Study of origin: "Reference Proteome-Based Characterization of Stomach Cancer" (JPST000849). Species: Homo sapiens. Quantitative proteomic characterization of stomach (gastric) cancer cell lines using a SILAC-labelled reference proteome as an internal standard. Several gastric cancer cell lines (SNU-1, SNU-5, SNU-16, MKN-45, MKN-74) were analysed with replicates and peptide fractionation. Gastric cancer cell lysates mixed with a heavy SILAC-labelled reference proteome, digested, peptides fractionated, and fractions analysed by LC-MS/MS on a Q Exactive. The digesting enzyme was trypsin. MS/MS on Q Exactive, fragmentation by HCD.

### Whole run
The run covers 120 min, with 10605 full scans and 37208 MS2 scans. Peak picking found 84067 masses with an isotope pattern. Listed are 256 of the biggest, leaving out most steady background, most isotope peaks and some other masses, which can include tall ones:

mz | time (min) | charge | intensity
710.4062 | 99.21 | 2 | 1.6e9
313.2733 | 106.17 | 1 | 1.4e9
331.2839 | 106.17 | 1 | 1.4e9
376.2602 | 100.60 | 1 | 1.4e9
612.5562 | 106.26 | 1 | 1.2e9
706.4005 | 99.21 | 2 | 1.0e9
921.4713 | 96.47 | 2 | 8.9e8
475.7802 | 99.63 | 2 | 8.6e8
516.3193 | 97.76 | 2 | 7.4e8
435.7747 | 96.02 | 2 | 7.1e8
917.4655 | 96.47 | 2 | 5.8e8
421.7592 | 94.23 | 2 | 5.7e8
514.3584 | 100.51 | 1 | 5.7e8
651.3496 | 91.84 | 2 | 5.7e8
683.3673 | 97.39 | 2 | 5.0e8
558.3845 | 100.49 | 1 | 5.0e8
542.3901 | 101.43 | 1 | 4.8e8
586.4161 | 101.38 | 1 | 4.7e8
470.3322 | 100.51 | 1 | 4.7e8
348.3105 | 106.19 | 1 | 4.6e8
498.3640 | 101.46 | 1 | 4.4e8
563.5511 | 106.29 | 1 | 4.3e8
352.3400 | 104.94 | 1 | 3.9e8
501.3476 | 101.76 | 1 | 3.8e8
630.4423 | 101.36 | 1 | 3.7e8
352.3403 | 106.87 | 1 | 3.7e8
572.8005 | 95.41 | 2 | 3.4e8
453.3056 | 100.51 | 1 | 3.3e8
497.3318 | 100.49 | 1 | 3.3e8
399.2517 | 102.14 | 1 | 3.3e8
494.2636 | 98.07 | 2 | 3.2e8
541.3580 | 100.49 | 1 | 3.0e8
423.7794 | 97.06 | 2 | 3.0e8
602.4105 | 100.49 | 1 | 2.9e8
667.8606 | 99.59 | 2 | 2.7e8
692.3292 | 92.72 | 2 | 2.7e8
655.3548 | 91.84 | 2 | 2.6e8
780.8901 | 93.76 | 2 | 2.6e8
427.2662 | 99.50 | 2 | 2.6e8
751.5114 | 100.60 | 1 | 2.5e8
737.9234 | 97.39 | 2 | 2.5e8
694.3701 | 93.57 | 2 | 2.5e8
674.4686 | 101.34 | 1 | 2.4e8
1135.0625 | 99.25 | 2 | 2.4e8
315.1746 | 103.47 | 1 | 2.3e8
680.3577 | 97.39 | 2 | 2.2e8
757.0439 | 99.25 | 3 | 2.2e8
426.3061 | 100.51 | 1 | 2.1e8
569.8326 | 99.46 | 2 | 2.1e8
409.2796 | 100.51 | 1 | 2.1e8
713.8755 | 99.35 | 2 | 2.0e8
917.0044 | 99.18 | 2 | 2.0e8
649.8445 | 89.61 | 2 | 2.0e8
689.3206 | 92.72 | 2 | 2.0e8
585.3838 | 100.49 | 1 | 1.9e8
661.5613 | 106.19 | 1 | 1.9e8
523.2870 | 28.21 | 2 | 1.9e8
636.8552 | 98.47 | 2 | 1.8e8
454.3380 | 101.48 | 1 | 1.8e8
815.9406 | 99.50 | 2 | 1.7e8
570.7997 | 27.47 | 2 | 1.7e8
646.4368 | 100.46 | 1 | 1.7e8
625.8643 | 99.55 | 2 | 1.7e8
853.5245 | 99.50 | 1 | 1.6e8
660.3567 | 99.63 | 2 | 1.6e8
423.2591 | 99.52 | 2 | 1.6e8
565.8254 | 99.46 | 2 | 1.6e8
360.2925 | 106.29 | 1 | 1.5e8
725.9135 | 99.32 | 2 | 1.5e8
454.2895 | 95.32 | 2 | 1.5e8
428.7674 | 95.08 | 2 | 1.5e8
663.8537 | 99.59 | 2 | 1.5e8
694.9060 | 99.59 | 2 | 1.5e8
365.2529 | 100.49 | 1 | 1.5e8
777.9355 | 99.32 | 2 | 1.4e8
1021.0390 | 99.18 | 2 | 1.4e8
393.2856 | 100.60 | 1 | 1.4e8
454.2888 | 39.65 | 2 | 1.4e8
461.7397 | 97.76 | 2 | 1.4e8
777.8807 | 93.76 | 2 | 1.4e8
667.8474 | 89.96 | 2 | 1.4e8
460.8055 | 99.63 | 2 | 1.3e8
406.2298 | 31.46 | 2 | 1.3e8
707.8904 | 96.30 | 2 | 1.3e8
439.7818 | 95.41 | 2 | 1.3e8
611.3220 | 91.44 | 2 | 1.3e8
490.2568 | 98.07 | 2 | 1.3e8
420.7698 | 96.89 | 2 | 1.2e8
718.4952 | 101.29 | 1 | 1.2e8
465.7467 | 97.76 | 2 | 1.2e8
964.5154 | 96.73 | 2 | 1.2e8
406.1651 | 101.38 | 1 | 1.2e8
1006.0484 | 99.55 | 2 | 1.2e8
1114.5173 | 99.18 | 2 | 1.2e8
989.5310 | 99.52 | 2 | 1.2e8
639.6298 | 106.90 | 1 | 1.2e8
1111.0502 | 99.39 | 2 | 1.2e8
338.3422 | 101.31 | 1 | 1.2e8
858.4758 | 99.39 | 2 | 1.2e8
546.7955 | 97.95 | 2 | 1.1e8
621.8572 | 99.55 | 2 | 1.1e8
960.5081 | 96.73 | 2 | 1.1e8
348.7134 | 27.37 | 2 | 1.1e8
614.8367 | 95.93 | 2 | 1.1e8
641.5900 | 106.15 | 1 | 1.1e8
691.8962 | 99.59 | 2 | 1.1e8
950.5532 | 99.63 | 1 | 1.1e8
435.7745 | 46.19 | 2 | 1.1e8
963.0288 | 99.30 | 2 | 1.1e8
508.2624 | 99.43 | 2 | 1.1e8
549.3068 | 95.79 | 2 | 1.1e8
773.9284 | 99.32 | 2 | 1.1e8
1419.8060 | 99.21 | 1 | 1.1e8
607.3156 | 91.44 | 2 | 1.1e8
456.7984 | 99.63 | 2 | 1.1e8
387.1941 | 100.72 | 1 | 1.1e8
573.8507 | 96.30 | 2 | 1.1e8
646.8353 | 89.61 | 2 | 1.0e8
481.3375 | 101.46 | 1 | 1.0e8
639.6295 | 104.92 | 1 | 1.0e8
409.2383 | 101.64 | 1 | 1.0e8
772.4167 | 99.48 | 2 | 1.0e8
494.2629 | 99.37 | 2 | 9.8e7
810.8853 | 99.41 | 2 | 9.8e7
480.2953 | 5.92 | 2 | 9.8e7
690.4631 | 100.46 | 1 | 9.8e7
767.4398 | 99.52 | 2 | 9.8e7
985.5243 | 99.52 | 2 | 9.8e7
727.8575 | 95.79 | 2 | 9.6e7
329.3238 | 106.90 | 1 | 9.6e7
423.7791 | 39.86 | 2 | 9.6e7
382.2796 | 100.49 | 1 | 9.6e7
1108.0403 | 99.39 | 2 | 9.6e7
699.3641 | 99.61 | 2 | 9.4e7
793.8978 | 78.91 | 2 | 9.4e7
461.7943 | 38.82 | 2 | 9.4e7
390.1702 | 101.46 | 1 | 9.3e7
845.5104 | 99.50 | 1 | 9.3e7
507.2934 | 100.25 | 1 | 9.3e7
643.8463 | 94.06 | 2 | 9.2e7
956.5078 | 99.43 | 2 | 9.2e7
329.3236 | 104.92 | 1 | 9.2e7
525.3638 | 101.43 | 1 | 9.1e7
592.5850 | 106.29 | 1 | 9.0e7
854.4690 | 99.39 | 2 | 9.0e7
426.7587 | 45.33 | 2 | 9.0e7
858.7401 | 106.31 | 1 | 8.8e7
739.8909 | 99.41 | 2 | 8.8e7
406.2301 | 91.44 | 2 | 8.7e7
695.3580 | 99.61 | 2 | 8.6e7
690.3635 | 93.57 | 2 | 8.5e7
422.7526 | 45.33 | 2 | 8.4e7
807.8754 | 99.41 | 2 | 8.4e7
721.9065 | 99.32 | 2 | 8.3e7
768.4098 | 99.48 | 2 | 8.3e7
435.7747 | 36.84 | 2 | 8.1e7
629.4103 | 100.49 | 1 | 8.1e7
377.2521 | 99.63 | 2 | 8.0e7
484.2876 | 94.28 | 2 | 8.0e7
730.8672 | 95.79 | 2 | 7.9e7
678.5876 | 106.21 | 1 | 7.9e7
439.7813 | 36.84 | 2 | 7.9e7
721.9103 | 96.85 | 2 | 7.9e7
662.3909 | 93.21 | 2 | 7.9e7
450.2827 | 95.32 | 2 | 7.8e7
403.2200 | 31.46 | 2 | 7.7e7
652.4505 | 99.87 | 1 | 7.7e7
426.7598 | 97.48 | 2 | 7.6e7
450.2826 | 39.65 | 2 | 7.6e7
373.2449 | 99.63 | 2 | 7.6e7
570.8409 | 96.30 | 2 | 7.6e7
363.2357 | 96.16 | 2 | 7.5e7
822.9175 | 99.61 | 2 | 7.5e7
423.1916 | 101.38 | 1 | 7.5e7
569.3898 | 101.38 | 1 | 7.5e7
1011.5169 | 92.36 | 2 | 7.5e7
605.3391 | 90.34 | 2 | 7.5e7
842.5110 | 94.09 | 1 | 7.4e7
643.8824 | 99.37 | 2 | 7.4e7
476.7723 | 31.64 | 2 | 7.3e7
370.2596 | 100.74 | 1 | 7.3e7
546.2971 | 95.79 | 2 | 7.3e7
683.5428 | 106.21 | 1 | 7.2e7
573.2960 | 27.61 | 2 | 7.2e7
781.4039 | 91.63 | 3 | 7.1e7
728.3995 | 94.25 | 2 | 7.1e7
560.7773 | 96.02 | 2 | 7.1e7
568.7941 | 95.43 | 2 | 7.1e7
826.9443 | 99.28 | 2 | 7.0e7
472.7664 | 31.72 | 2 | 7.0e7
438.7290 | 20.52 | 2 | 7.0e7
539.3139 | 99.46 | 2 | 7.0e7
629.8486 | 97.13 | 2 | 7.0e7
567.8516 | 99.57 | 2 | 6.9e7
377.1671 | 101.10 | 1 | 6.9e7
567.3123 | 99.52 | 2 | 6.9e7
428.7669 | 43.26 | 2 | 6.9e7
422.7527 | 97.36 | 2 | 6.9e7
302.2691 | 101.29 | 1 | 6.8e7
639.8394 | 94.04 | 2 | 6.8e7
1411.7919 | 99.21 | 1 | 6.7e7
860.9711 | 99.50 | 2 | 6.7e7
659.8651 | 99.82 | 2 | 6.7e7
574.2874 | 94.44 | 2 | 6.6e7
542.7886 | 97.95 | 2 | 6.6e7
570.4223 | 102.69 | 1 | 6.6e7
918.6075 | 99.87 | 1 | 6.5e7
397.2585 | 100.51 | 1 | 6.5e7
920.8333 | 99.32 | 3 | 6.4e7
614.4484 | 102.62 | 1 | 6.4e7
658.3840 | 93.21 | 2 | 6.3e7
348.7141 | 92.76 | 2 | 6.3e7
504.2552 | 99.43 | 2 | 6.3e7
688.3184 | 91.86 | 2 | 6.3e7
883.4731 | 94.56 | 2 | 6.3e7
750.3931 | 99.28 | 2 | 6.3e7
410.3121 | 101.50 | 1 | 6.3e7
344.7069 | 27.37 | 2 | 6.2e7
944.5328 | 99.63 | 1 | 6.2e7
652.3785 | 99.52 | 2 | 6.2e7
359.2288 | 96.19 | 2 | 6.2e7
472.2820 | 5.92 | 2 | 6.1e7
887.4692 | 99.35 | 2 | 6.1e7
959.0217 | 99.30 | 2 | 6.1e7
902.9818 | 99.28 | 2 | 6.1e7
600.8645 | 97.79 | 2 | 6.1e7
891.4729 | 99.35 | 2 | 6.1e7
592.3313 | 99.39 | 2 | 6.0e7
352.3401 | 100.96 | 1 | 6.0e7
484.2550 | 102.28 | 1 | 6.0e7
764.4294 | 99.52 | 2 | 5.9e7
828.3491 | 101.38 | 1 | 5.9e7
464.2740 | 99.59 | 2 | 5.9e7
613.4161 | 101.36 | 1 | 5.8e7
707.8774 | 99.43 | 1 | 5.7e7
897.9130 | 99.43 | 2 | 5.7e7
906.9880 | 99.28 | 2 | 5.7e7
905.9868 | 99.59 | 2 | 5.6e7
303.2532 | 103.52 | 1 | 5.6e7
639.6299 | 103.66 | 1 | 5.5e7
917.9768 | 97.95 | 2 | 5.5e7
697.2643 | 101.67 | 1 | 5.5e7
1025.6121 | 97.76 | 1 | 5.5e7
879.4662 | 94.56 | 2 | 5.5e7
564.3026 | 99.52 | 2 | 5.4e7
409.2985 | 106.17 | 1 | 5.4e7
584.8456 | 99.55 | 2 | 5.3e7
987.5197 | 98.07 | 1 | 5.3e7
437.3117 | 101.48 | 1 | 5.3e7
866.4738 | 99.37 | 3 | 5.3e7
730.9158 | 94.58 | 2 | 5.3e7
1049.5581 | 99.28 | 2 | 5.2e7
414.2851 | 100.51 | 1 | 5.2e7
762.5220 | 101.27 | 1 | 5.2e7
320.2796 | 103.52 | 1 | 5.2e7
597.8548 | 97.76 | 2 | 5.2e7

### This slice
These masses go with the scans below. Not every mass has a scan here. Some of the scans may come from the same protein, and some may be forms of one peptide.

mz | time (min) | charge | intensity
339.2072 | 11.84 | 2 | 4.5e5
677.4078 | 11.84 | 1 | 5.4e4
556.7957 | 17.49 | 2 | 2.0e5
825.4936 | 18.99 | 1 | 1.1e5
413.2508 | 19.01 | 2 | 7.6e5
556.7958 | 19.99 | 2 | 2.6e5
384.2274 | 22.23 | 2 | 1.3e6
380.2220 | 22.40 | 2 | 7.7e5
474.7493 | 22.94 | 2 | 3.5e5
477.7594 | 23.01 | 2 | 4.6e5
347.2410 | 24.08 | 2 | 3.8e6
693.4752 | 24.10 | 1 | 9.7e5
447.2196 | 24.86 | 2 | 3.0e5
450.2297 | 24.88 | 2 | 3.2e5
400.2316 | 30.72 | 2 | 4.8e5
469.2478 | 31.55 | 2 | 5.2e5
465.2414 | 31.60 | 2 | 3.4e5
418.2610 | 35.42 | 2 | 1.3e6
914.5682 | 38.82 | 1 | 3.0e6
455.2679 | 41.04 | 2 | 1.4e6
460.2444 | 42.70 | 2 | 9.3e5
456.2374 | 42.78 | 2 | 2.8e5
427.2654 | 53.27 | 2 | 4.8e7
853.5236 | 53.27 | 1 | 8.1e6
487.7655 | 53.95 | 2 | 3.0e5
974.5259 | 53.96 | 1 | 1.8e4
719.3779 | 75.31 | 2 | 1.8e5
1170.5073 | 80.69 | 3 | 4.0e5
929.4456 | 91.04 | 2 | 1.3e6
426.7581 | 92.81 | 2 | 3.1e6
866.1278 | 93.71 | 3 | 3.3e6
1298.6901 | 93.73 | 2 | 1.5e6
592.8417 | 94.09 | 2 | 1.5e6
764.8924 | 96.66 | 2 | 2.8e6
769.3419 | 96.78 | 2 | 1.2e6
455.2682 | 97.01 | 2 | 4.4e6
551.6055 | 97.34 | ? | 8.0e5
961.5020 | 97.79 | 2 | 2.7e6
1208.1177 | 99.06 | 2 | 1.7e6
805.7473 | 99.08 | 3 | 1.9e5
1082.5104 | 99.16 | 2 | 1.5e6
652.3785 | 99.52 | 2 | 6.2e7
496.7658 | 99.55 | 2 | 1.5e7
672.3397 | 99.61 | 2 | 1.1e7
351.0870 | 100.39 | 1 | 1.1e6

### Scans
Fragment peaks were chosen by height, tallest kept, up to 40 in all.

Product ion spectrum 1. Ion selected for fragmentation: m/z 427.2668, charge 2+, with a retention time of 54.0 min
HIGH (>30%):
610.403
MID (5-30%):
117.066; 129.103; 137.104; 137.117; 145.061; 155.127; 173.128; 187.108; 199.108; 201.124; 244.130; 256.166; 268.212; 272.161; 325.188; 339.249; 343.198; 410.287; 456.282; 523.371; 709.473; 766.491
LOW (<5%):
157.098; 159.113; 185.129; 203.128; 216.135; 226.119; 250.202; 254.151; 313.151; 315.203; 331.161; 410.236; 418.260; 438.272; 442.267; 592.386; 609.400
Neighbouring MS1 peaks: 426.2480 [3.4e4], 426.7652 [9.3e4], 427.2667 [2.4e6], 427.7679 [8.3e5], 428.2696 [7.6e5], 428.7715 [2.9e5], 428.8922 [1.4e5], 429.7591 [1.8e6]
Possible sequences:
1) SGVSLAALK(+8), probability 0.99
Identified fragments:
a_2	117.066
GV-CO internal	129.103
y_1-H2O	137.117
b_2	145.061
y_1	155.127
GV internal	157.098
VS-CO internal	159.113
SL-CO internal	173.128
LA internal	185.129
VS internal	187.108
SL internal	201.124
a_3	216.135
b_3-H2O	226.119
b_3	244.130
y_2-H2O	250.202
SLA-H2O internal	254.151
LAA internal	256.166
y_2	268.212
SLA internal	272.161
b_4-H2O	313.151
b_4	331.161
y_3	339.249
SLAA internal	343.198
y_4	410.287
precursor-H2O 2+	418.260
y_5	523.371
y_6-H2O	592.386
y_6	610.403
y_7	709.473
y_8	766.491

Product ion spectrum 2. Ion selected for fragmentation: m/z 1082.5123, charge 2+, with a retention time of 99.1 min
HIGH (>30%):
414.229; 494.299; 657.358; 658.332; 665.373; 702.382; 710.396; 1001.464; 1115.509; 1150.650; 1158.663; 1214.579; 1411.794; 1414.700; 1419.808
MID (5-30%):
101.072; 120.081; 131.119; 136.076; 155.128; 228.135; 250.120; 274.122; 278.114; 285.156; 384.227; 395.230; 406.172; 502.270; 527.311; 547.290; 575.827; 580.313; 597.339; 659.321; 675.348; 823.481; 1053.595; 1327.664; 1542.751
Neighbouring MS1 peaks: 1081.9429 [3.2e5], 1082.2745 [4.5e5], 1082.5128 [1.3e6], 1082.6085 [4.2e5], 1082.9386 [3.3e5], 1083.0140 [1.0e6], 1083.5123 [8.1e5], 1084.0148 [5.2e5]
Possible sequences:
1) LC(cam)GSGFQSIVNGC(cam)QEIC(cam)VK(+8), probability 0.99
Identified fragments:
Q immonium	101.072
F immonium	120.081
y_1	155.128
b_2	274.122
IVNG internal	384.227
y_3	414.229
y_4	527.311
y_8	1001.464
y_9	1115.509
y_10	1214.579
y_11	1327.664
y_12	1414.700
y_13	1542.751

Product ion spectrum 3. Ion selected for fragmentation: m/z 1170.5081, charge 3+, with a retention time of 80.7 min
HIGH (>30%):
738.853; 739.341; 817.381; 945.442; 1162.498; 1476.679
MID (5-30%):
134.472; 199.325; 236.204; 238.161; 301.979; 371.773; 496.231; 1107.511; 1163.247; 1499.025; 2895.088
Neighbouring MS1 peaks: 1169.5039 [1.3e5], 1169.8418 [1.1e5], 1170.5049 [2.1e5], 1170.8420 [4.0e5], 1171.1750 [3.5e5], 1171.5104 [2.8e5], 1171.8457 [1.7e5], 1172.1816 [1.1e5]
Possible sequences:
1) QGGYSQSNYNSPGSGQNYSGPPSSYQSSQGGYGR(+6), probability 0.60
Identified fragments:
y_2	238.161
y_14 2+	738.853
y_8	817.381
y_9	945.442
y_23 2+	1162.498
y_14	1476.679

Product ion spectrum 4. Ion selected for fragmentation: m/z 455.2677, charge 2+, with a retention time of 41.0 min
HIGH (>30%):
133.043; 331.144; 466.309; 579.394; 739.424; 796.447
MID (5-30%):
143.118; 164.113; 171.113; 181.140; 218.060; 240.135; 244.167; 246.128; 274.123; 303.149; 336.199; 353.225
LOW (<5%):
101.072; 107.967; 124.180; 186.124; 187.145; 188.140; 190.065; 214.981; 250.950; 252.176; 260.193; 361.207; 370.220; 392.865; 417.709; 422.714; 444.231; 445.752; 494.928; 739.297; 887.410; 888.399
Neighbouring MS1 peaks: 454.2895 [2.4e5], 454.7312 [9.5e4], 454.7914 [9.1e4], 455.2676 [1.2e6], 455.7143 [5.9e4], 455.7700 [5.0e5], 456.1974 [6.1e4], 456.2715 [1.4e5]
Possible sequences:
1) IGC(cam)IITAR(+6), probability 0.99
Identified fragments:
C(cam) immonium	133.043
a_2	143.118
y_1-NH3	164.113
b_2	171.113
y_1	181.140
GC(cam)-CO internal	190.065
GC(cam) internal	218.060
C(cam)I-CO internal	246.128
y_2	252.176
C(cam)I internal	274.123
a_3	303.149
b_3	331.144
y_3-NH3	336.199
y_3	353.225
y_6-H2O 2+	361.207
y_6 2+	370.220
b_4	444.231
y_4	466.309
y_5	579.394
y_6	739.424
y_7	796.447

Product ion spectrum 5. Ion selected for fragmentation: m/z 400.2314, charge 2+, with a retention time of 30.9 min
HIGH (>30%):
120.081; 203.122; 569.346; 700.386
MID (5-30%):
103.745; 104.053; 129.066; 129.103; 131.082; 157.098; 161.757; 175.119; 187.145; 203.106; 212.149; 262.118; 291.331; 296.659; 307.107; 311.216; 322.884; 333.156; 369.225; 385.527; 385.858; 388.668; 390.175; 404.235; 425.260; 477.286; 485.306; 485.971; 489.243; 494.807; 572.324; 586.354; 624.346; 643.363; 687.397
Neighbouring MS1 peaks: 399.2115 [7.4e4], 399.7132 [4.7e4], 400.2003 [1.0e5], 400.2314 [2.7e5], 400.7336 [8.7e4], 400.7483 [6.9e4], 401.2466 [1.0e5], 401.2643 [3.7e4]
Possible sequences:
1) VGAFNVGK(+8), probability 0.99
Identified fragments:
F immonium	120.081
a_2	129.103
b_2	157.098
y_2	212.149
y_3	311.216
AFN internal	333.156
GAFN internal	390.175
y_4	425.260
b_5	489.243
y_5	572.324
y_6	643.363
y_7	700.386

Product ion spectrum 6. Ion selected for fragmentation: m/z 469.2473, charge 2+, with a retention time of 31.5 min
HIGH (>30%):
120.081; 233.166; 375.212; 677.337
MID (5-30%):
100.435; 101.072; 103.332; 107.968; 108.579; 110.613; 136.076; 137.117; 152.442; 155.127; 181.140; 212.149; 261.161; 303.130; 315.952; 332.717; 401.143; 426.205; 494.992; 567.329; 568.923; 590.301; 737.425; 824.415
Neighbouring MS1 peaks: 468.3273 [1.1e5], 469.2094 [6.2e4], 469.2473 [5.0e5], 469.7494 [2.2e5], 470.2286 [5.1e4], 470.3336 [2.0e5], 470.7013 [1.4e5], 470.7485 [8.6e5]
Possible sequences:
1) LFSSQYGK(+8), probability 0.99
Identified fragments:
Q immonium	101.072
F immonium	120.081
Y immonium	136.076
y_1-H2O	137.117
y_1	155.127
y_2	212.149
a_2	233.166
b_2	261.161
SSQ internal	303.130
y_3	375.212
y_5	590.301
y_6	677.337
y_7	824.415

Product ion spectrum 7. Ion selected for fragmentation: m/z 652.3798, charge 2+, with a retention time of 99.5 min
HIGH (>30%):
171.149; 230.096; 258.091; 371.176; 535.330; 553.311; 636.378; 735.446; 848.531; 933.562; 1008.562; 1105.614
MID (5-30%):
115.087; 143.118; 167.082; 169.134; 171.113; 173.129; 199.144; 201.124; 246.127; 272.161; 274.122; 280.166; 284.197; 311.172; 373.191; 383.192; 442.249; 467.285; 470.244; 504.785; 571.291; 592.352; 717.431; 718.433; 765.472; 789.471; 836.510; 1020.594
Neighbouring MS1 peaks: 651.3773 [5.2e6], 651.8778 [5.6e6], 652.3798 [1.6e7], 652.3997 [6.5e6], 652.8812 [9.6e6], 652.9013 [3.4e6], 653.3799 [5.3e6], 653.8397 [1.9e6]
Possible sequences:
1) VVPC(cam)LVTPVTGR(+6), probability 0.99
Identified fragments:
a_2	171.149
VT-CO internal	173.129
b_2	199.144
VT internal	201.124
PC(cam)-CO internal	230.096
C(cam)L-CO internal	246.127
PC(cam) internal	258.091
C(cam)L internal	274.122
PC(cam)L internal	371.176
C(cam)LV internal	373.191
VPC(cam)L internal	470.244
y_9 2+	504.785
y_5	535.330
y_10 2+	553.311
PC(cam)LVT internal	571.291
y_6	636.378
y_7-H2O	717.431
y_7	735.446
y_8	848.531
y_9	1008.562
y_10	1105.614

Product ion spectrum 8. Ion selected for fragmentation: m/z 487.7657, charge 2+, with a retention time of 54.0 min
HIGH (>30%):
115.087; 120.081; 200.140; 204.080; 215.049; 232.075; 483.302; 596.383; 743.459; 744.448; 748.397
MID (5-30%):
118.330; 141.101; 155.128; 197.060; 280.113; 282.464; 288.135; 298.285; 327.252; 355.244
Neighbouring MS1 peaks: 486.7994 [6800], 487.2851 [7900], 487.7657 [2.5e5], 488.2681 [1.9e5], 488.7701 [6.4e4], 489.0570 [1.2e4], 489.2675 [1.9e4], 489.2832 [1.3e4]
Possible sequences:
1) AC(cam)FLGATVK(+8), probability 0.99
Identified fragments:
F immonium	120.081
y_1	155.128
a_2	204.080
b_2	232.075
y_3	355.244
y_5	483.302
y_6	596.383
y_7	743.459

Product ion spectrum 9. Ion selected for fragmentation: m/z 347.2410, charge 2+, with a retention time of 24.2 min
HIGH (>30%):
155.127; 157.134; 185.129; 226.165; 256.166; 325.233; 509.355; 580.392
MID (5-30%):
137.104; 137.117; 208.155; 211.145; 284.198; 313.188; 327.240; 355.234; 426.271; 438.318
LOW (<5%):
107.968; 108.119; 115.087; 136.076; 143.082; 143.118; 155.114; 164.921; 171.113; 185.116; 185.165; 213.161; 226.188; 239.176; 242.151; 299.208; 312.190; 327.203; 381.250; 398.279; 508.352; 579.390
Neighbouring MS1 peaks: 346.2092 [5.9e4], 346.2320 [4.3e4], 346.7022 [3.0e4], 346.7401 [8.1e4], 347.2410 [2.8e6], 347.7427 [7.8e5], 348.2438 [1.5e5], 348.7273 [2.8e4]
Possible sequences:
1) LAAIVAK(+8), probability 0.99
Identified fragments:
AA-CO internal	115.087
y_1-H2O	137.117
AA internal	143.082
VA-CO internal	143.118
y_1	155.127
a_2	157.134
VA internal	171.113
b_2	185.129
IV-CO internal	185.165
y_2-H2O	208.155
IV internal	213.161
y_2	226.165
b_3	256.166
AIV internal	284.198
y_3	325.233
AAIV internal	355.234
y_4	438.318
y_5	509.355
y_6	580.392

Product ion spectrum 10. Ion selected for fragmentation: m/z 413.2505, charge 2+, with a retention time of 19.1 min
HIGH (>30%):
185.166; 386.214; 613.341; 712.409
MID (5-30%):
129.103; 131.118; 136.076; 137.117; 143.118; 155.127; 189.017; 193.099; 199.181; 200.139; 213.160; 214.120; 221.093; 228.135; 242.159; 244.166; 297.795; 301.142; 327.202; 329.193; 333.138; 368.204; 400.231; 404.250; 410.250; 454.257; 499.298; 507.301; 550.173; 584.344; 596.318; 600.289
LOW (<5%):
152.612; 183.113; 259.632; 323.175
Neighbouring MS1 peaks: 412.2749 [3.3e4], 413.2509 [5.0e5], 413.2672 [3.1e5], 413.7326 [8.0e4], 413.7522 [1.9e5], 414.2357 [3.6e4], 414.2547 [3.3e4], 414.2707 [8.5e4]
Possible sequences:
1) IVNLGSSK(+8), probability 0.99
Identified fragments:
y_1-H2O	137.117
y_1	155.127
a_2	185.166
NL-CO internal	200.139
b_2	213.160
VN internal	214.120
NL internal	228.135
y_2	242.159
b_3	327.202
y_3	329.193
y_4-H2O	368.204
y_4	386.214
precursor-H2O 2+	404.250
y_5	499.298
b_6	584.344
y_6-NH3	596.318
y_6	613.341
y_7	712.409

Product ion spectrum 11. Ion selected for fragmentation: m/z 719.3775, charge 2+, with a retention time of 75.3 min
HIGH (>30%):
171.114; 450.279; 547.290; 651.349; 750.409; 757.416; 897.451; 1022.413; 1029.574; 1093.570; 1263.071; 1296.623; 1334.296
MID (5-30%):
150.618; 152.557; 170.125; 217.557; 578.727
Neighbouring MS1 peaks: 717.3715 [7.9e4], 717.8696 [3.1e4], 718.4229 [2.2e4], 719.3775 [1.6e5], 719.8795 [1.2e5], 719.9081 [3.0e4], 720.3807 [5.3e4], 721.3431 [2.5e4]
Possible sequences:
1) VASSPVM(ox)VSNPATR(+6), probability 0.90
Identified fragments:
b_2	171.114
y_4	450.279
y_10 2+	547.290
y_6	651.349
y_7	750.409
y_8	897.451
y_10-CH4SO	1029.574
y_10	1093.570

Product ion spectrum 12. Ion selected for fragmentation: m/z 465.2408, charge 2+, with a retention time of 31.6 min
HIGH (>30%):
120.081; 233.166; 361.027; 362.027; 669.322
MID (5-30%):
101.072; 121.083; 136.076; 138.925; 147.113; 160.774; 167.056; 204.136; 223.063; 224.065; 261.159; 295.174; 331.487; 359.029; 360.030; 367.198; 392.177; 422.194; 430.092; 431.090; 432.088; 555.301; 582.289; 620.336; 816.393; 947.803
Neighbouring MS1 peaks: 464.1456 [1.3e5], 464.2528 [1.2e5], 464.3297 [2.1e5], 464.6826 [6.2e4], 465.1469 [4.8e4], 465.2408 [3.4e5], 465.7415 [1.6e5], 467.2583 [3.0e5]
Relative to scan 6, the neutral mass is about 8.01 Da lighter. Shared peaks include that scan's b_2. Shifted by that mass: scan 6's y_1 to 147.113, y_2 to 204.136, y_3 to 367.198, y_5 to 582.289, y_6 to 669.322.
Possible sequences:
1) LFSSQYGK, probability 0.99
Identified fragments:
Q immonium	101.072
F immonium	120.081
F immonium iso1	121.083
Y immonium	136.076
y_1	147.113
y_2	204.136
a_2	233.166
b_2	261.159
y_3	367.198
y_5	582.289
y_6	669.322
y_7	816.393

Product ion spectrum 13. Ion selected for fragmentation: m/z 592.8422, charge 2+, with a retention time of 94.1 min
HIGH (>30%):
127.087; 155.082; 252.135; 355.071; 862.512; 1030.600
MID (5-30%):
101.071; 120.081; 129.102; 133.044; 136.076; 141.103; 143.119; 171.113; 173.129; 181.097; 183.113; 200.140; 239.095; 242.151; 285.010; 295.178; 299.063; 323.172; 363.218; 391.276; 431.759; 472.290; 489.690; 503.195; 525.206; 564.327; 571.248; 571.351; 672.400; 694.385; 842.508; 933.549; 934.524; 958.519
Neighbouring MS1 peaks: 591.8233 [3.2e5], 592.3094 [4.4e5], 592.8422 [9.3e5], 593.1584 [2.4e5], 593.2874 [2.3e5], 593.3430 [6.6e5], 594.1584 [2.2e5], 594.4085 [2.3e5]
Possible sequences:
1) GPPAPSSSLPIR(+6), probability 0.70
Identified fragments:
a_2	127.087
b_2	155.082
b_3	252.135
a_4	295.178
b_4	323.172
y_3	391.276
y_8 2+	431.759
y_11 2+	564.327
y_8	862.512
y_9	933.549
y_10	1030.600

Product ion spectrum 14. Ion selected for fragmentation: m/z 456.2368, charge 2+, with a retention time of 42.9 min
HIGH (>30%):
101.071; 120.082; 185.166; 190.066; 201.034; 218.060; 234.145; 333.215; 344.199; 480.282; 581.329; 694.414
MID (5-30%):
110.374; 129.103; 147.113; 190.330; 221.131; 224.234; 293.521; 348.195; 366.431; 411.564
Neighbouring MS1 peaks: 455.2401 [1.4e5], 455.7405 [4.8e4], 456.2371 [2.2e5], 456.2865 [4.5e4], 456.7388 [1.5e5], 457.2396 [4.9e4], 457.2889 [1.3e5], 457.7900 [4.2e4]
Possible sequences:
1) GC(cam)LTFVSK, probability 0.99
Identified fragments:
F immonium	120.082
y_1-H2O	129.103
y_1	147.113
a_2	190.066
b_2	218.060
y_2	234.145
y_3	333.215
TFV internal	348.195
y_4	480.282
y_5	581.329
y_6	694.414

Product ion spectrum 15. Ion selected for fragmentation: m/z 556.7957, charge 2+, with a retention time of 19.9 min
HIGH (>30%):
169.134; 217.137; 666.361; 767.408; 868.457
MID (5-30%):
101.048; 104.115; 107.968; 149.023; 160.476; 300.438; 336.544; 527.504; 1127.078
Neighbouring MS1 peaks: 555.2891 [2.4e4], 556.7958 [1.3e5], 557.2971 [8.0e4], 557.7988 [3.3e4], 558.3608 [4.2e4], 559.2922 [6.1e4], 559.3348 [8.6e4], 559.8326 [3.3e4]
Possible sequences:
1) LMTTGNNTVR(+6), probability 0.90
Identified fragments:
a_2	217.137
y_6	666.361
y_7	767.408
y_8	868.457

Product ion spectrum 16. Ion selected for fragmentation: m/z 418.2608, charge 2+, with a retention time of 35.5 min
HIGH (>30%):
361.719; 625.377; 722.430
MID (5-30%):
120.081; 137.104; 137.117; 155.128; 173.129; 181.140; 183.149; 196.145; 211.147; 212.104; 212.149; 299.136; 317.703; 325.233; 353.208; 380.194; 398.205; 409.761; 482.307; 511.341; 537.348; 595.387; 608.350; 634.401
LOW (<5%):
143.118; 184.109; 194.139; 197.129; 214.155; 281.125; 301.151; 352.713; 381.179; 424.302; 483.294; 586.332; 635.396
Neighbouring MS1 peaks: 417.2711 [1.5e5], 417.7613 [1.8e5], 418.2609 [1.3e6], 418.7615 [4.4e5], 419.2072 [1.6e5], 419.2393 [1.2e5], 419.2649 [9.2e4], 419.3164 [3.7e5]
Possible sequences:
1) LPNSVLGK(+8), probability 0.99
Identified fragments:
y_1-H2O	137.117
y_1	155.128
a_2	183.149
PN-CO internal	184.109
y_2-H2O	194.139
b_2	211.147
PN internal	212.104
y_2	212.149
PNS-H2O internal	281.125
PNS internal	299.136
NSV internal	301.151
y_3	325.233
y_7-H2O 2+	352.713
y_7-NH3 2+	353.208
y_7 2+	361.719
PNSV internal	398.205
y_4	424.302
y_6-NH3	608.350
y_6	625.377
y_7	722.430

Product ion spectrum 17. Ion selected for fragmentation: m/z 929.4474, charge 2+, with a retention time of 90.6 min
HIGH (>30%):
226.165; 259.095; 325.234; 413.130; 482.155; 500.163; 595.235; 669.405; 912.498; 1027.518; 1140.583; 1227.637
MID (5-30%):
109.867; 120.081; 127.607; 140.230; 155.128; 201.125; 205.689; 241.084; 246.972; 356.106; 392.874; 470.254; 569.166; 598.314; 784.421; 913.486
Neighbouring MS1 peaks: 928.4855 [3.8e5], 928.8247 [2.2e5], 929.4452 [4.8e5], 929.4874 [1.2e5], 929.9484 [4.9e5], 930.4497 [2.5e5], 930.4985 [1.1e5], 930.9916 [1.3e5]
Possible sequences:
1) EEDGSLSLDGADSTGVVAK(+8), probability 0.99
Identified fragments:
y_1	155.128
SL internal	201.125
y_2	226.165
b_2-H2O	241.084
b_2	259.095
y_3	325.234
b_3-H2O	356.106
b_4-H2O	413.130
b_5-H2O	500.163
y_7	669.405
y_10	912.498
y_11	1027.518
y_13	1227.637

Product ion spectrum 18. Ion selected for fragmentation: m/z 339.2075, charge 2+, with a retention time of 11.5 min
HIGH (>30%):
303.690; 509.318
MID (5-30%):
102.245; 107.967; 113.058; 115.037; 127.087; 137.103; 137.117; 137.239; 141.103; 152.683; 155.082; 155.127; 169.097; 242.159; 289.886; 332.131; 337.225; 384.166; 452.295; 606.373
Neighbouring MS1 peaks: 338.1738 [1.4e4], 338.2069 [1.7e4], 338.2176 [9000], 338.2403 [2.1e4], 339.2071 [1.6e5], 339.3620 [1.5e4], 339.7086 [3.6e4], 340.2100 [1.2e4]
Possible sequences:
1) APGPLSK(+8), probability 0.99
Identified fragments:
PG-CO internal	127.087
y_1-H2O	137.117
a_2	141.103
PG internal	155.082
y_1	155.127
b_2	169.097
y_2	242.159
y_6 2+	303.690
y_4	452.295
y_5	509.318
y_6	606.373

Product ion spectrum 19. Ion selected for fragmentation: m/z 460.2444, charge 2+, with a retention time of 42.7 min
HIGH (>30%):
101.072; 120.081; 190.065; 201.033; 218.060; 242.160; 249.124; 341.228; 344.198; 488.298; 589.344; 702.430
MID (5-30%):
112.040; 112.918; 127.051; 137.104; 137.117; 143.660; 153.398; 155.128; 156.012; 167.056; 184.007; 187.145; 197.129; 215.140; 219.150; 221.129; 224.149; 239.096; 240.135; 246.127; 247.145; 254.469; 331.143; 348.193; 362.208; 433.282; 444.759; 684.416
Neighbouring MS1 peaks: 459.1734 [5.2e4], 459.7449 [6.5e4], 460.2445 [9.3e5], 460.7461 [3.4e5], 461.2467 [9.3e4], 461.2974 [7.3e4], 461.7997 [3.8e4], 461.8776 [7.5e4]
Against scan 14, the neutral mass is about 8.02 Da heavier. Shared peaks include scan 14's b_2. Shifted by that mass: that scan's y_1 to 155.128, y_2 to 242.160, y_3 to 341.228, y_4 to 488.298, y_5 to 589.344.
Possible sequences:
1) GC(cam)LTFVSK(+8), probability 0.99
Identified fragments:
F immonium	120.081
y_1-H2O	137.117
y_1	155.128
LT-CO internal	187.145
a_2	190.065
LT-H2O internal	197.129
LT internal	215.140
b_2	218.060
FV-CO internal	219.150
TF-CO internal	221.129
y_2-H2O	224.149
y_2	242.160
FV internal	247.145
TF internal	249.124
b_3	331.143
y_3	341.228
LTF-H2O internal	344.198
TFV internal	348.193
LTF internal	362.208
y_4	488.298
y_5	589.344
y_6-H2O	684.416
y_6	702.430

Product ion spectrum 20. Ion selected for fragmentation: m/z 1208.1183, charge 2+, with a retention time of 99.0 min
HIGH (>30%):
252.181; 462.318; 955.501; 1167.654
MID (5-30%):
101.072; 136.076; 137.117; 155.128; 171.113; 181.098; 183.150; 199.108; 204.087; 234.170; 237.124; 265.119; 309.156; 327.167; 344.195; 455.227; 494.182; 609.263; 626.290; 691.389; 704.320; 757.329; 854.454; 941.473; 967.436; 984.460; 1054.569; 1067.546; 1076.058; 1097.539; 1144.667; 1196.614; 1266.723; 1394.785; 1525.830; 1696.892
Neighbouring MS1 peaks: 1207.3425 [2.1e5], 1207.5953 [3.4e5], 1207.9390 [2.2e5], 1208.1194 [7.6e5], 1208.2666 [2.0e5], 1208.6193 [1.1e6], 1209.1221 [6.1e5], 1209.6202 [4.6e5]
Possible sequences:
1) YTPTQQGNMQVLVTYGGDPIPK(+8), probability 0.90
Identified fragments:
Q immonium	101.072
Y immonium	136.076
y_1-H2O	137.117
y_1	155.128
TP-CO internal	171.113
TP-H2O internal	181.098
TP internal	199.108
y_2-H2O	234.170
a_2	237.124
y_2	252.181
b_2	265.119
PTQ-H2O internal	309.156
PTQ internal	327.167
PTQQ internal	455.227
y_4	462.318
PTQQGN internal	626.290
y_7	691.389
y_8	854.454
y_9	955.501
y_10	1054.569
y_20-NH3 2+	1067.546
y_20 2+	1076.058
y_11	1167.654
y_12	1266.723
y_13	1394.785
y_14	1525.830
y_16	1696.892

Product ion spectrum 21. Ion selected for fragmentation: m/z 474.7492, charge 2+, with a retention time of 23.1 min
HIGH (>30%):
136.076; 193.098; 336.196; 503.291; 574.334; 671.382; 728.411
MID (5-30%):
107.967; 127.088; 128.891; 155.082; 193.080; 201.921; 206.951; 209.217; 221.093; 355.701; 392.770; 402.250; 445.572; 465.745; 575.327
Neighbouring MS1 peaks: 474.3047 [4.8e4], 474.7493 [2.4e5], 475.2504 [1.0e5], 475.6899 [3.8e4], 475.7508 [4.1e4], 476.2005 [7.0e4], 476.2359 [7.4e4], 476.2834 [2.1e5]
Possible sequences:
1) GYGPATQVR, probability 0.99
Identified fragments:
GP-CO internal	127.088
Y immonium	136.076
GP internal	155.082
a_2	193.098
b_2	221.093
y_6 2+	336.196
y_7-H2O 2+	355.701
y_3	402.250
precursor-H2O 2+	465.745
y_4	503.291
y_5	574.334
y_6	671.382
y_7	728.411

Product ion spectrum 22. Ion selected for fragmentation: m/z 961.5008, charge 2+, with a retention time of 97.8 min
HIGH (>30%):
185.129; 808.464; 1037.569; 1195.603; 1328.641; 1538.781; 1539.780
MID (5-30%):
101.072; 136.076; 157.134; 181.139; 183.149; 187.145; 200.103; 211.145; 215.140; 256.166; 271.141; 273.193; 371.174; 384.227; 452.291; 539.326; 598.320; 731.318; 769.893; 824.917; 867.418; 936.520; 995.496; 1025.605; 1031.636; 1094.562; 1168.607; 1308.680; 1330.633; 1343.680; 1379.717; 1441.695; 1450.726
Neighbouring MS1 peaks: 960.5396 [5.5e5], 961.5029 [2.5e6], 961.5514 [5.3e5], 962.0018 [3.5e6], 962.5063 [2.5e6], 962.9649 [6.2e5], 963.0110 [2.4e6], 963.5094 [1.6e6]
Possible sequences:
1) LAAQPLC(cam)MTQPTASGTLR(+6), probability 0.99
Identified fragments:
Q immonium	101.072
a_2	157.134
y_1	181.139
PL-CO internal	183.149
b_2	185.129
TL-CO internal	187.145
AQ internal	200.103
PL internal	211.145
TL internal	215.140
b_3	256.166
AAQ internal	271.141
PLC(cam) internal	371.174
b_4	384.227
y_4	452.291
y_5	539.326
PLC(cam)MTQ internal	731.318
y_14 2+	769.893
y_8	808.464
y_15-H2O 2+	824.917
b_8-H2O	867.418
y_9	936.520
y_10	1037.569
y_11	1168.607
y_12	1328.641
y_14	1538.781
y_14 iso1	1539.780

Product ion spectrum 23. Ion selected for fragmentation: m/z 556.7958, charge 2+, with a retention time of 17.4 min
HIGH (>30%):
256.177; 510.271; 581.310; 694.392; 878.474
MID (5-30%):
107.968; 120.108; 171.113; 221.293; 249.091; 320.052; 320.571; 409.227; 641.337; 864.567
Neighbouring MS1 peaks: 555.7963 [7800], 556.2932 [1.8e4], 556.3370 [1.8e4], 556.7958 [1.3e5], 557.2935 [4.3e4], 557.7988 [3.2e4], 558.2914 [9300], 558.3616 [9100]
Possible sequences:
1) VATM(ox)LATGGNR(+6), probability 0.99
Identified fragments:
b_2	171.113
TM(ox) internal	249.091
y_4	409.227
y_5	510.271
y_6	581.310
y_7	694.392
y_9-CH4SO	878.474

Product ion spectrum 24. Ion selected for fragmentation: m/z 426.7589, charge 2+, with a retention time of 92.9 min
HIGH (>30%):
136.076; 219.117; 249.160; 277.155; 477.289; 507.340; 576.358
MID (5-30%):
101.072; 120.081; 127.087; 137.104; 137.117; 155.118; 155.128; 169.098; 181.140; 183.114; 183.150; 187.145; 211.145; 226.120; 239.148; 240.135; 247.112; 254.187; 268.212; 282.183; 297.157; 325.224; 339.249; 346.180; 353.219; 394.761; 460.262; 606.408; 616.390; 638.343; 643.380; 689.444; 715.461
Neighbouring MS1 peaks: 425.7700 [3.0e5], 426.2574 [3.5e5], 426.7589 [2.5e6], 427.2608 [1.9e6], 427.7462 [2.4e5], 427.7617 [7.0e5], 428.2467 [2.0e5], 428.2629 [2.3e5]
Possible sequences:
1) M(ox)VVPAALK(+8), probability 0.99
Identified fragments:
y_1-H2O	137.117
y_1	155.128
b_2-CH4SO	183.114
a_2	219.117
PAA internal	240.135
b_2	247.112
y_2	268.212
b_3-CH4SO	282.183
y_3	339.249
b_3	346.180
PAAL internal	353.219
precursor-CH4SO 2+	394.761
y_5	507.340
y_6	606.408

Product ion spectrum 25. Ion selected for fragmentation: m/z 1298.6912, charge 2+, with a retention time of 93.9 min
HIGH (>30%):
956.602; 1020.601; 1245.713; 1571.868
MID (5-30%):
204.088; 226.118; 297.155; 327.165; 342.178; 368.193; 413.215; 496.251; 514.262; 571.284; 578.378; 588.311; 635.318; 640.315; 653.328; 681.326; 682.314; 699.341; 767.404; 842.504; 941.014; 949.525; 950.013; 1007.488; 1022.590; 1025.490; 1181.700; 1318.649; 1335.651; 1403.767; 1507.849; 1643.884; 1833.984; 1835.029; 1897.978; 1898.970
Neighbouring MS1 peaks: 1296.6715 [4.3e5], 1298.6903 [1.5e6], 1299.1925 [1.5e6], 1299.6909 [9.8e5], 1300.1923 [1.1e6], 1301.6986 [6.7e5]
Possible sequences:
1) GAAAAATGQPGTAPAGTPGAPPLAGM(ox)AIVK(+8), probability 0.90
Identified fragments:
QP internal	226.118
APAG internal	297.155
PGTA internal	327.165
b_5	342.178
b_6	413.215
b_7-H2O	496.251
b_7	514.262
b_8	571.284
y_6-CH4SO	578.378
b_9-H2O	681.326
b_9-NH3	682.314
b_9	699.341
y_21-NH3 2+	941.014
y_21 2+	949.525
y_10-CH4SO	956.602
b_13-H2O	1007.488
y_10	1020.601
y_13	1245.713
y_15	1403.767
y_17	1571.868

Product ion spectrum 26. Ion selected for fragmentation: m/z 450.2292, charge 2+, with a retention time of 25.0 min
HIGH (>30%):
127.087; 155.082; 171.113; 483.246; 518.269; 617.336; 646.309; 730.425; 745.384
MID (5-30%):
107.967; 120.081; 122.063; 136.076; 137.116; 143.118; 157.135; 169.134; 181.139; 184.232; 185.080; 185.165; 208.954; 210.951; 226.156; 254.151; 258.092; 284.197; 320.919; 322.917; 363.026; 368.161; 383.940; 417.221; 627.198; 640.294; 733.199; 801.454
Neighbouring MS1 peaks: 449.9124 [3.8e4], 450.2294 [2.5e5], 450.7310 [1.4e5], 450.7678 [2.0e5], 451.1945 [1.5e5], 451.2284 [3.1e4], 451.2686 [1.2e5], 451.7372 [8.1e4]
Possible sequences:
1) GPVYGMNR(+6), probability 0.98
Identified fragments:
a_2	127.087
Y immonium	136.076
b_2	155.082
y_1	181.139
a_3	226.156
b_3	254.151
y_4	483.246
y_5	646.309
y_6	745.384

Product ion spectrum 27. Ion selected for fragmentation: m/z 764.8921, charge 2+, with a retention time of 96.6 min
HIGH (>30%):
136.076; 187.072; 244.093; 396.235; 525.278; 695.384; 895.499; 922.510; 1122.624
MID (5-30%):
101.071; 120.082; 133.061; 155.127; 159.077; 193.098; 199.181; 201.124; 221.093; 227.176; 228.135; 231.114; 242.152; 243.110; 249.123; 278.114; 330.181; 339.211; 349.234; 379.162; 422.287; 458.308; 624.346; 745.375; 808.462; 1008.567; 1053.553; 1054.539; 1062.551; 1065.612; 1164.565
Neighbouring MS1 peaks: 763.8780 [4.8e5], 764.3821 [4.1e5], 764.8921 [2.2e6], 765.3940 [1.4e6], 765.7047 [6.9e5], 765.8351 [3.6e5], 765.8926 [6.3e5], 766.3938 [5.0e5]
Possible sequences:
1) DAGYGGISLAVEGPSK(+8), probability 0.99
Identified fragments:
Y immonium	136.076
y_1	155.127
a_2	159.077
b_2	187.072
GY-CO internal	193.098
IS internal	201.124
GY internal	221.093
GGI internal	228.135
b_3	244.093
GYG internal	278.114
y_3	339.211
y_4	396.235
y_5	525.278
y_6	624.346
y_7	695.384
y_8	808.462
y_9	895.499
y_11	1065.612
y_12	1122.624

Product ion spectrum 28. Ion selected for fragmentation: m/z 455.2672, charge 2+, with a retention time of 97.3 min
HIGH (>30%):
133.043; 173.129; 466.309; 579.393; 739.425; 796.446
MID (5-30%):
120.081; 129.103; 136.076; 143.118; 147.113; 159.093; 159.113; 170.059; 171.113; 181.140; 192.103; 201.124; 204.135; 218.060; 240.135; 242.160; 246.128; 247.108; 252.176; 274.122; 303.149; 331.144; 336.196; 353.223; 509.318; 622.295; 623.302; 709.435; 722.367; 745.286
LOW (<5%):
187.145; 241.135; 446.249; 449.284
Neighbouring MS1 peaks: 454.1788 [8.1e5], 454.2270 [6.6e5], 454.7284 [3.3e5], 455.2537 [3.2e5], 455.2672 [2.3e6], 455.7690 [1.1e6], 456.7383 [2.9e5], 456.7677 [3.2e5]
Same precursor as scan 4, but 56 min later. Shared peaks include that scan's b_3, y_1, y_2, y_3, y_4, y_5, y_6 and y_7.
Possible sequences:
1) IGC(cam)IITAR(+6), probability 0.99
Identified fragments:
C(cam) immonium	133.043
a_2	143.118
b_2	171.113
y_1	181.140
GC(cam) internal	218.060
C(cam)I-CO internal	246.128
y_2	252.176
C(cam)I internal	274.122
a_3	303.149
b_3	331.144
y_3-NH3	336.196
y_3	353.223
y_4-NH3	449.284
y_4	466.309
y_5	579.393
y_6	739.425
y_7	796.446

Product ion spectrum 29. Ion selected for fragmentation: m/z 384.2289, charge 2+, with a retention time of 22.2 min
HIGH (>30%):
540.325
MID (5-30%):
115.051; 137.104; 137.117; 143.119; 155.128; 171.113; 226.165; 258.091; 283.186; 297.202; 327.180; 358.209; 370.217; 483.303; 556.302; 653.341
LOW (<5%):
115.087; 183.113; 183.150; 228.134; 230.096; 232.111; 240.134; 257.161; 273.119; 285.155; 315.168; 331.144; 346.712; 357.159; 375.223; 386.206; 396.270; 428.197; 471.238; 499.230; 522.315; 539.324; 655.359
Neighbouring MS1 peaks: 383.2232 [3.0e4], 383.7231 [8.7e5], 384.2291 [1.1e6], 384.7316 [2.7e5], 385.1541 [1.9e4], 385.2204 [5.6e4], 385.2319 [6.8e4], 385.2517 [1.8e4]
Possible sequences:
1) GGLGLSGAK(+8), probability 0.99
Identified fragments:
b_2	115.051
y_1-H2O	137.117
GL-CO internal	143.119
y_1	155.128
GL internal	171.113
y_2	226.165
b_3	228.134
a_4	257.161
y_3	283.186
b_4	285.155
GLSG internal	315.168
y_8-H2O 2+	346.712
y_4	370.217
precursor-H2O 2+	375.223
y_5	483.303
y_6-H2O	522.315
y_6	540.325

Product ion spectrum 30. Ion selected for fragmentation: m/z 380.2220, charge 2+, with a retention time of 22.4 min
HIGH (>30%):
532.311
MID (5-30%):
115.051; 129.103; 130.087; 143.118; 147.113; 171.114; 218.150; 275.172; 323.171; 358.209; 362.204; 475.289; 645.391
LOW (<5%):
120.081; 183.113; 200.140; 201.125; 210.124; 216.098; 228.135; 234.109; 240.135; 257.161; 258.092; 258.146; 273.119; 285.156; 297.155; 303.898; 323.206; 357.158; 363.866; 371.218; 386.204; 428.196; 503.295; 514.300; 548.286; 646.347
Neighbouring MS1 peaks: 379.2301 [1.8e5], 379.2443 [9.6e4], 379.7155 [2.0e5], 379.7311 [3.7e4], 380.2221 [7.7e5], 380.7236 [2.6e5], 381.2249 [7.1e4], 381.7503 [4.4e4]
Relative to scan 29, this peptide measures about 8.01 Da lighter. Recurring here: that scan's b_2, b_3 and b_4. Shifted by that mass: that scan's y_1 to 147.113, y_2 to 218.150, y_3 to 275.172, y_4 to 362.204, y_5 to 475.289.
Possible sequences:
1) GGLGLSGAK, probability 0.99
Identified fragments:
b_2	115.051
y_1-H2O	129.103
y_1-NH3	130.087
GL-CO internal	143.118
y_1	147.113
GL internal	171.114
a_3	200.140
y_2-NH3	201.125
b_3-H2O	210.124
SGA internal	216.098
y_2	218.150
b_3	228.135
y_3-H2O	257.161
y_3-NH3	258.146
y_3	275.172
b_4	285.156
y_4	362.204
precursor-H2O 2+	371.218
y_5	475.289
y_6-H2O	514.300
y_6	532.311
y_7	645.391

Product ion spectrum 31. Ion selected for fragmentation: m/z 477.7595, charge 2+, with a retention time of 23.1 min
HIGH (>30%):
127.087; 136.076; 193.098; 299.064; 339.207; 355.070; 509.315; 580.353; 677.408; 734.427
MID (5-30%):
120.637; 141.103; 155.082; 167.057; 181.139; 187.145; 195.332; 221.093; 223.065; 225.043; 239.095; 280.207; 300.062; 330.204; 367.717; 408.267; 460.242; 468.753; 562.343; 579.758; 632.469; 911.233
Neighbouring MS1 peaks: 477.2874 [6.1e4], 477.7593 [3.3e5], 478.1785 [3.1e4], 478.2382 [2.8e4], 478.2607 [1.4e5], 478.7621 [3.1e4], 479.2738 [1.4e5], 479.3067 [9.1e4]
Against scan 21, the neutral mass is about 6.02 Da heavier. Recurring here: scan 21's b_2. Shifted by that mass, divided by the ion's charge: scan 21's y_3 to 408.267, y_4 to 509.315, y_5 to 580.353, y_6 to 677.408, y_6 2+ to 339.207.
Possible sequences:
1) GYGPATQVR(+6), probability 0.99
Identified fragments:
GP-CO internal	127.087
Y immonium	136.076
GP internal	155.082
y_1	181.139
a_2	193.098
b_2	221.093
y_2	280.207
y_6-H2O 2+	330.204
y_6 2+	339.207
y_7 2+	367.717
y_3	408.267
precursor-H2O 2+	468.753
y_4	509.315
y_5-H2O	562.343
y_5	580.353
y_6	677.408
y_7	734.427

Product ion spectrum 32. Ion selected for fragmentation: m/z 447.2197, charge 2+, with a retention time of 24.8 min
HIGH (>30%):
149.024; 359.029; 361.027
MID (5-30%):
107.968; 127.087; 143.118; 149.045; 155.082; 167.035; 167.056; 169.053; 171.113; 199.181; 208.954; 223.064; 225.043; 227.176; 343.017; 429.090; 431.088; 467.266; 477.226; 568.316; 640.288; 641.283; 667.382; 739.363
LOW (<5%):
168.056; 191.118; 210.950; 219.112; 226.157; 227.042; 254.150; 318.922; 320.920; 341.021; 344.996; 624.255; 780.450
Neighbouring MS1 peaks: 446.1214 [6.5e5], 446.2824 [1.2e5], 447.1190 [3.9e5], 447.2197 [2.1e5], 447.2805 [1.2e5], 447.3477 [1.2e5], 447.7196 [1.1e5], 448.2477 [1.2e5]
Compared with scan 26, this peptide measures about 6.02 Da lighter. The peaks in common include that scan's b_2 and b_3. Moved by the same mass: scan 26's y_4 to 477.226, y_5 to 640.288, y_6 to 739.363.
Possible sequences:
1) GPVYGMNR, probability 0.90
Identified fragments:
a_2	127.087
b_2	155.082
a_3	226.157
b_3	254.150
y_4	477.226
y_5	640.288
y_6	739.363

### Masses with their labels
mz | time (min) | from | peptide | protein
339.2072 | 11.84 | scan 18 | APGPLSK(+8) | TRIM28
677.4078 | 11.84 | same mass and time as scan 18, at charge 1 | APGPLSK(+8) | TRIM28
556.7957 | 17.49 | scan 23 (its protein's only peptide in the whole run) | VATM(ox)LATGGNR(+6) | GHITM (rests on one peptide)
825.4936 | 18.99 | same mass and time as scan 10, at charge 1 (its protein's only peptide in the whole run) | IVNLGSSK(+8) | PHF5A (rests on one peptide)
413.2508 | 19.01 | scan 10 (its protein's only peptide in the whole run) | IVNLGSSK(+8) | PHF5A (rests on one peptide)
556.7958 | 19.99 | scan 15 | LMTTGNNTVR(+6) | UBE2Z
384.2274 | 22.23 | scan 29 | GGLGLSGAK(+8) | UQCRC2
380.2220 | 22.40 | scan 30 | GGLGLSGAK | UQCRC2
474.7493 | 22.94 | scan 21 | GYGPATQVR | HCFC1 (or a close relative)
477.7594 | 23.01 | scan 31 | GYGPATQVR(+6) | HCFC1 (or a close relative)
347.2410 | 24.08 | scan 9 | LAAIVAK(+8) | RPL13A
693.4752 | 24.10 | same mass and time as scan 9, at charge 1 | LAAIVAK(+8) | RPL13A
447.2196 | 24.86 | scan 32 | GPVYGMNR | RANBP2
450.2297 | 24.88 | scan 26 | GPVYGMNR(+6) | RANBP2
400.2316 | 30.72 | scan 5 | VGAFNVGK(+8) | RAB3GAP2
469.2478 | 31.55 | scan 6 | LFSSQYGK(+8) | RANBP2 (or a close relative)
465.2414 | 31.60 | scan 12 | LFSSQYGK | RANBP2 (or a close relative)
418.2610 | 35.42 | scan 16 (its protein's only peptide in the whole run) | LPNSVLGK(+8) | EHD4 (or a close relative) (rests on one peptide)
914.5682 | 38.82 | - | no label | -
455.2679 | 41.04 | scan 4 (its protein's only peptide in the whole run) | IGC(cam)IITAR(+6) | AIMP1 (rests on one peptide)
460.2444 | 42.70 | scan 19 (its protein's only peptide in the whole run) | GC(cam)LTFVSK(+8) | ARPC1A (rests on one peptide)
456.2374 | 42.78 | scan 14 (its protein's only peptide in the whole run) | GC(cam)LTFVSK | ARPC1A (rests on one peptide)
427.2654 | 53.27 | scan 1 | SGVSLAALK(+8) | H1-3 (or a close relative)
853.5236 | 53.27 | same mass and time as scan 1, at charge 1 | SGVSLAALK(+8) | H1-3 (or a close relative)
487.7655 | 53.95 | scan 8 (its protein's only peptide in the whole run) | AC(cam)FLGATVK(+8) | L2HGDH (rests on one peptide)
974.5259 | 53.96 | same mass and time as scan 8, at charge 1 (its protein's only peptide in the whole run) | AC(cam)FLGATVK(+8) | L2HGDH (rests on one peptide)
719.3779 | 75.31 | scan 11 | VASSPVM(ox)VSNPATR(+6) | HCFC1
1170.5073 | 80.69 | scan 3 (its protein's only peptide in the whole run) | QGGYSQSNYNSPGSGQNYSGPPSSYQSSQGGYGR(+6) (uncertain) | ILF3, if the peptide is right (rests on one peptide)
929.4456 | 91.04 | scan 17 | EEDGSLSLDGADSTGVVAK(+8) | TRIM28
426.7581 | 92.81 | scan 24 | M(ox)VVPAALK(+8) | RPL13A (or a close relative)
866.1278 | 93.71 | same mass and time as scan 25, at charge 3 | GAAAAATGQPGTAPAGTPGAPPLAGM(ox)AIVK(+8) | TRIM28
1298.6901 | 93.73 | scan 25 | GAAAAATGQPGTAPAGTPGAPPLAGM(ox)AIVK(+8) | TRIM28
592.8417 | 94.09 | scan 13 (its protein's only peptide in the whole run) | GPPAPSSSLPIR(+6) (uncertain) | CTDP1, if the peptide is right (rests on one peptide)
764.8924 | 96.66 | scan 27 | DAGYGGISLAVEGPSK(+8) | FLNB
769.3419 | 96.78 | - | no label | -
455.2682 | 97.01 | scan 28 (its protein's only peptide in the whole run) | IGC(cam)IITAR(+6) | AIMP1 (rests on one peptide)
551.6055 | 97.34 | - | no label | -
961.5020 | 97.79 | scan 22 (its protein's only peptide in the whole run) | LAAQPLC(cam)MTQPTASGTLR(+6) | RTKN (rests on one peptide)
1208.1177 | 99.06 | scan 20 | YTPTQQGNMQVLVTYGGDPIPK(+8) | FLNB
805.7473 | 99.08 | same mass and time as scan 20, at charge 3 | YTPTQQGNMQVLVTYGGDPIPK(+8) | FLNB
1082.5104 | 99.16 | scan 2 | LC(cam)GSGFQSIVNGC(cam)QEIC(cam)VK(+8) | ACAA2
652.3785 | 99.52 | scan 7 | VVPC(cam)LVTPVTGR(+6) | FLNB
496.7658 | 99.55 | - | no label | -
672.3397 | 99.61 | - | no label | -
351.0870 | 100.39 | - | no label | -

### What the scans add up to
- Scans 6, 12, 26 and 32: 2 peptides of E3 SUMO-protein ligase RanBP2 (RANBP2, P49792). These scans cover residues 900-907 and 1978-1985 of its 3224 residues. 1 of the peptides could also come from a close relative.
- Scans 7, 20 and 27: 3 peptides of Filamin-B (FLNB, O75369). These scans cover residues 910-931, 988-999 and 2029-2044 of its 2602 residues.
- Scans 9 and 24: 2 peptides of Large ribosomal subunit protein uL13 (RPL13A, P40429). These scans cover residues 19-25 and 118-125 of its 203 residues. 1 of the peptides could also come from a close relative.
- Scans 11, 21 and 31: 2 peptides of Host cell factor 1 (HCFC1, P51610). These scans cover residues 595-608 and 1990-1998 of its 2035 residues. 1 of the peptides could also come from a close relative.
- Scans 17, 18 and 25: 3 peptides of Transcription intermediary factor 1-beta (TRIM28, Q13263). These scans cover residues 428-434, 525-554 and 677-695 of its 835 residues.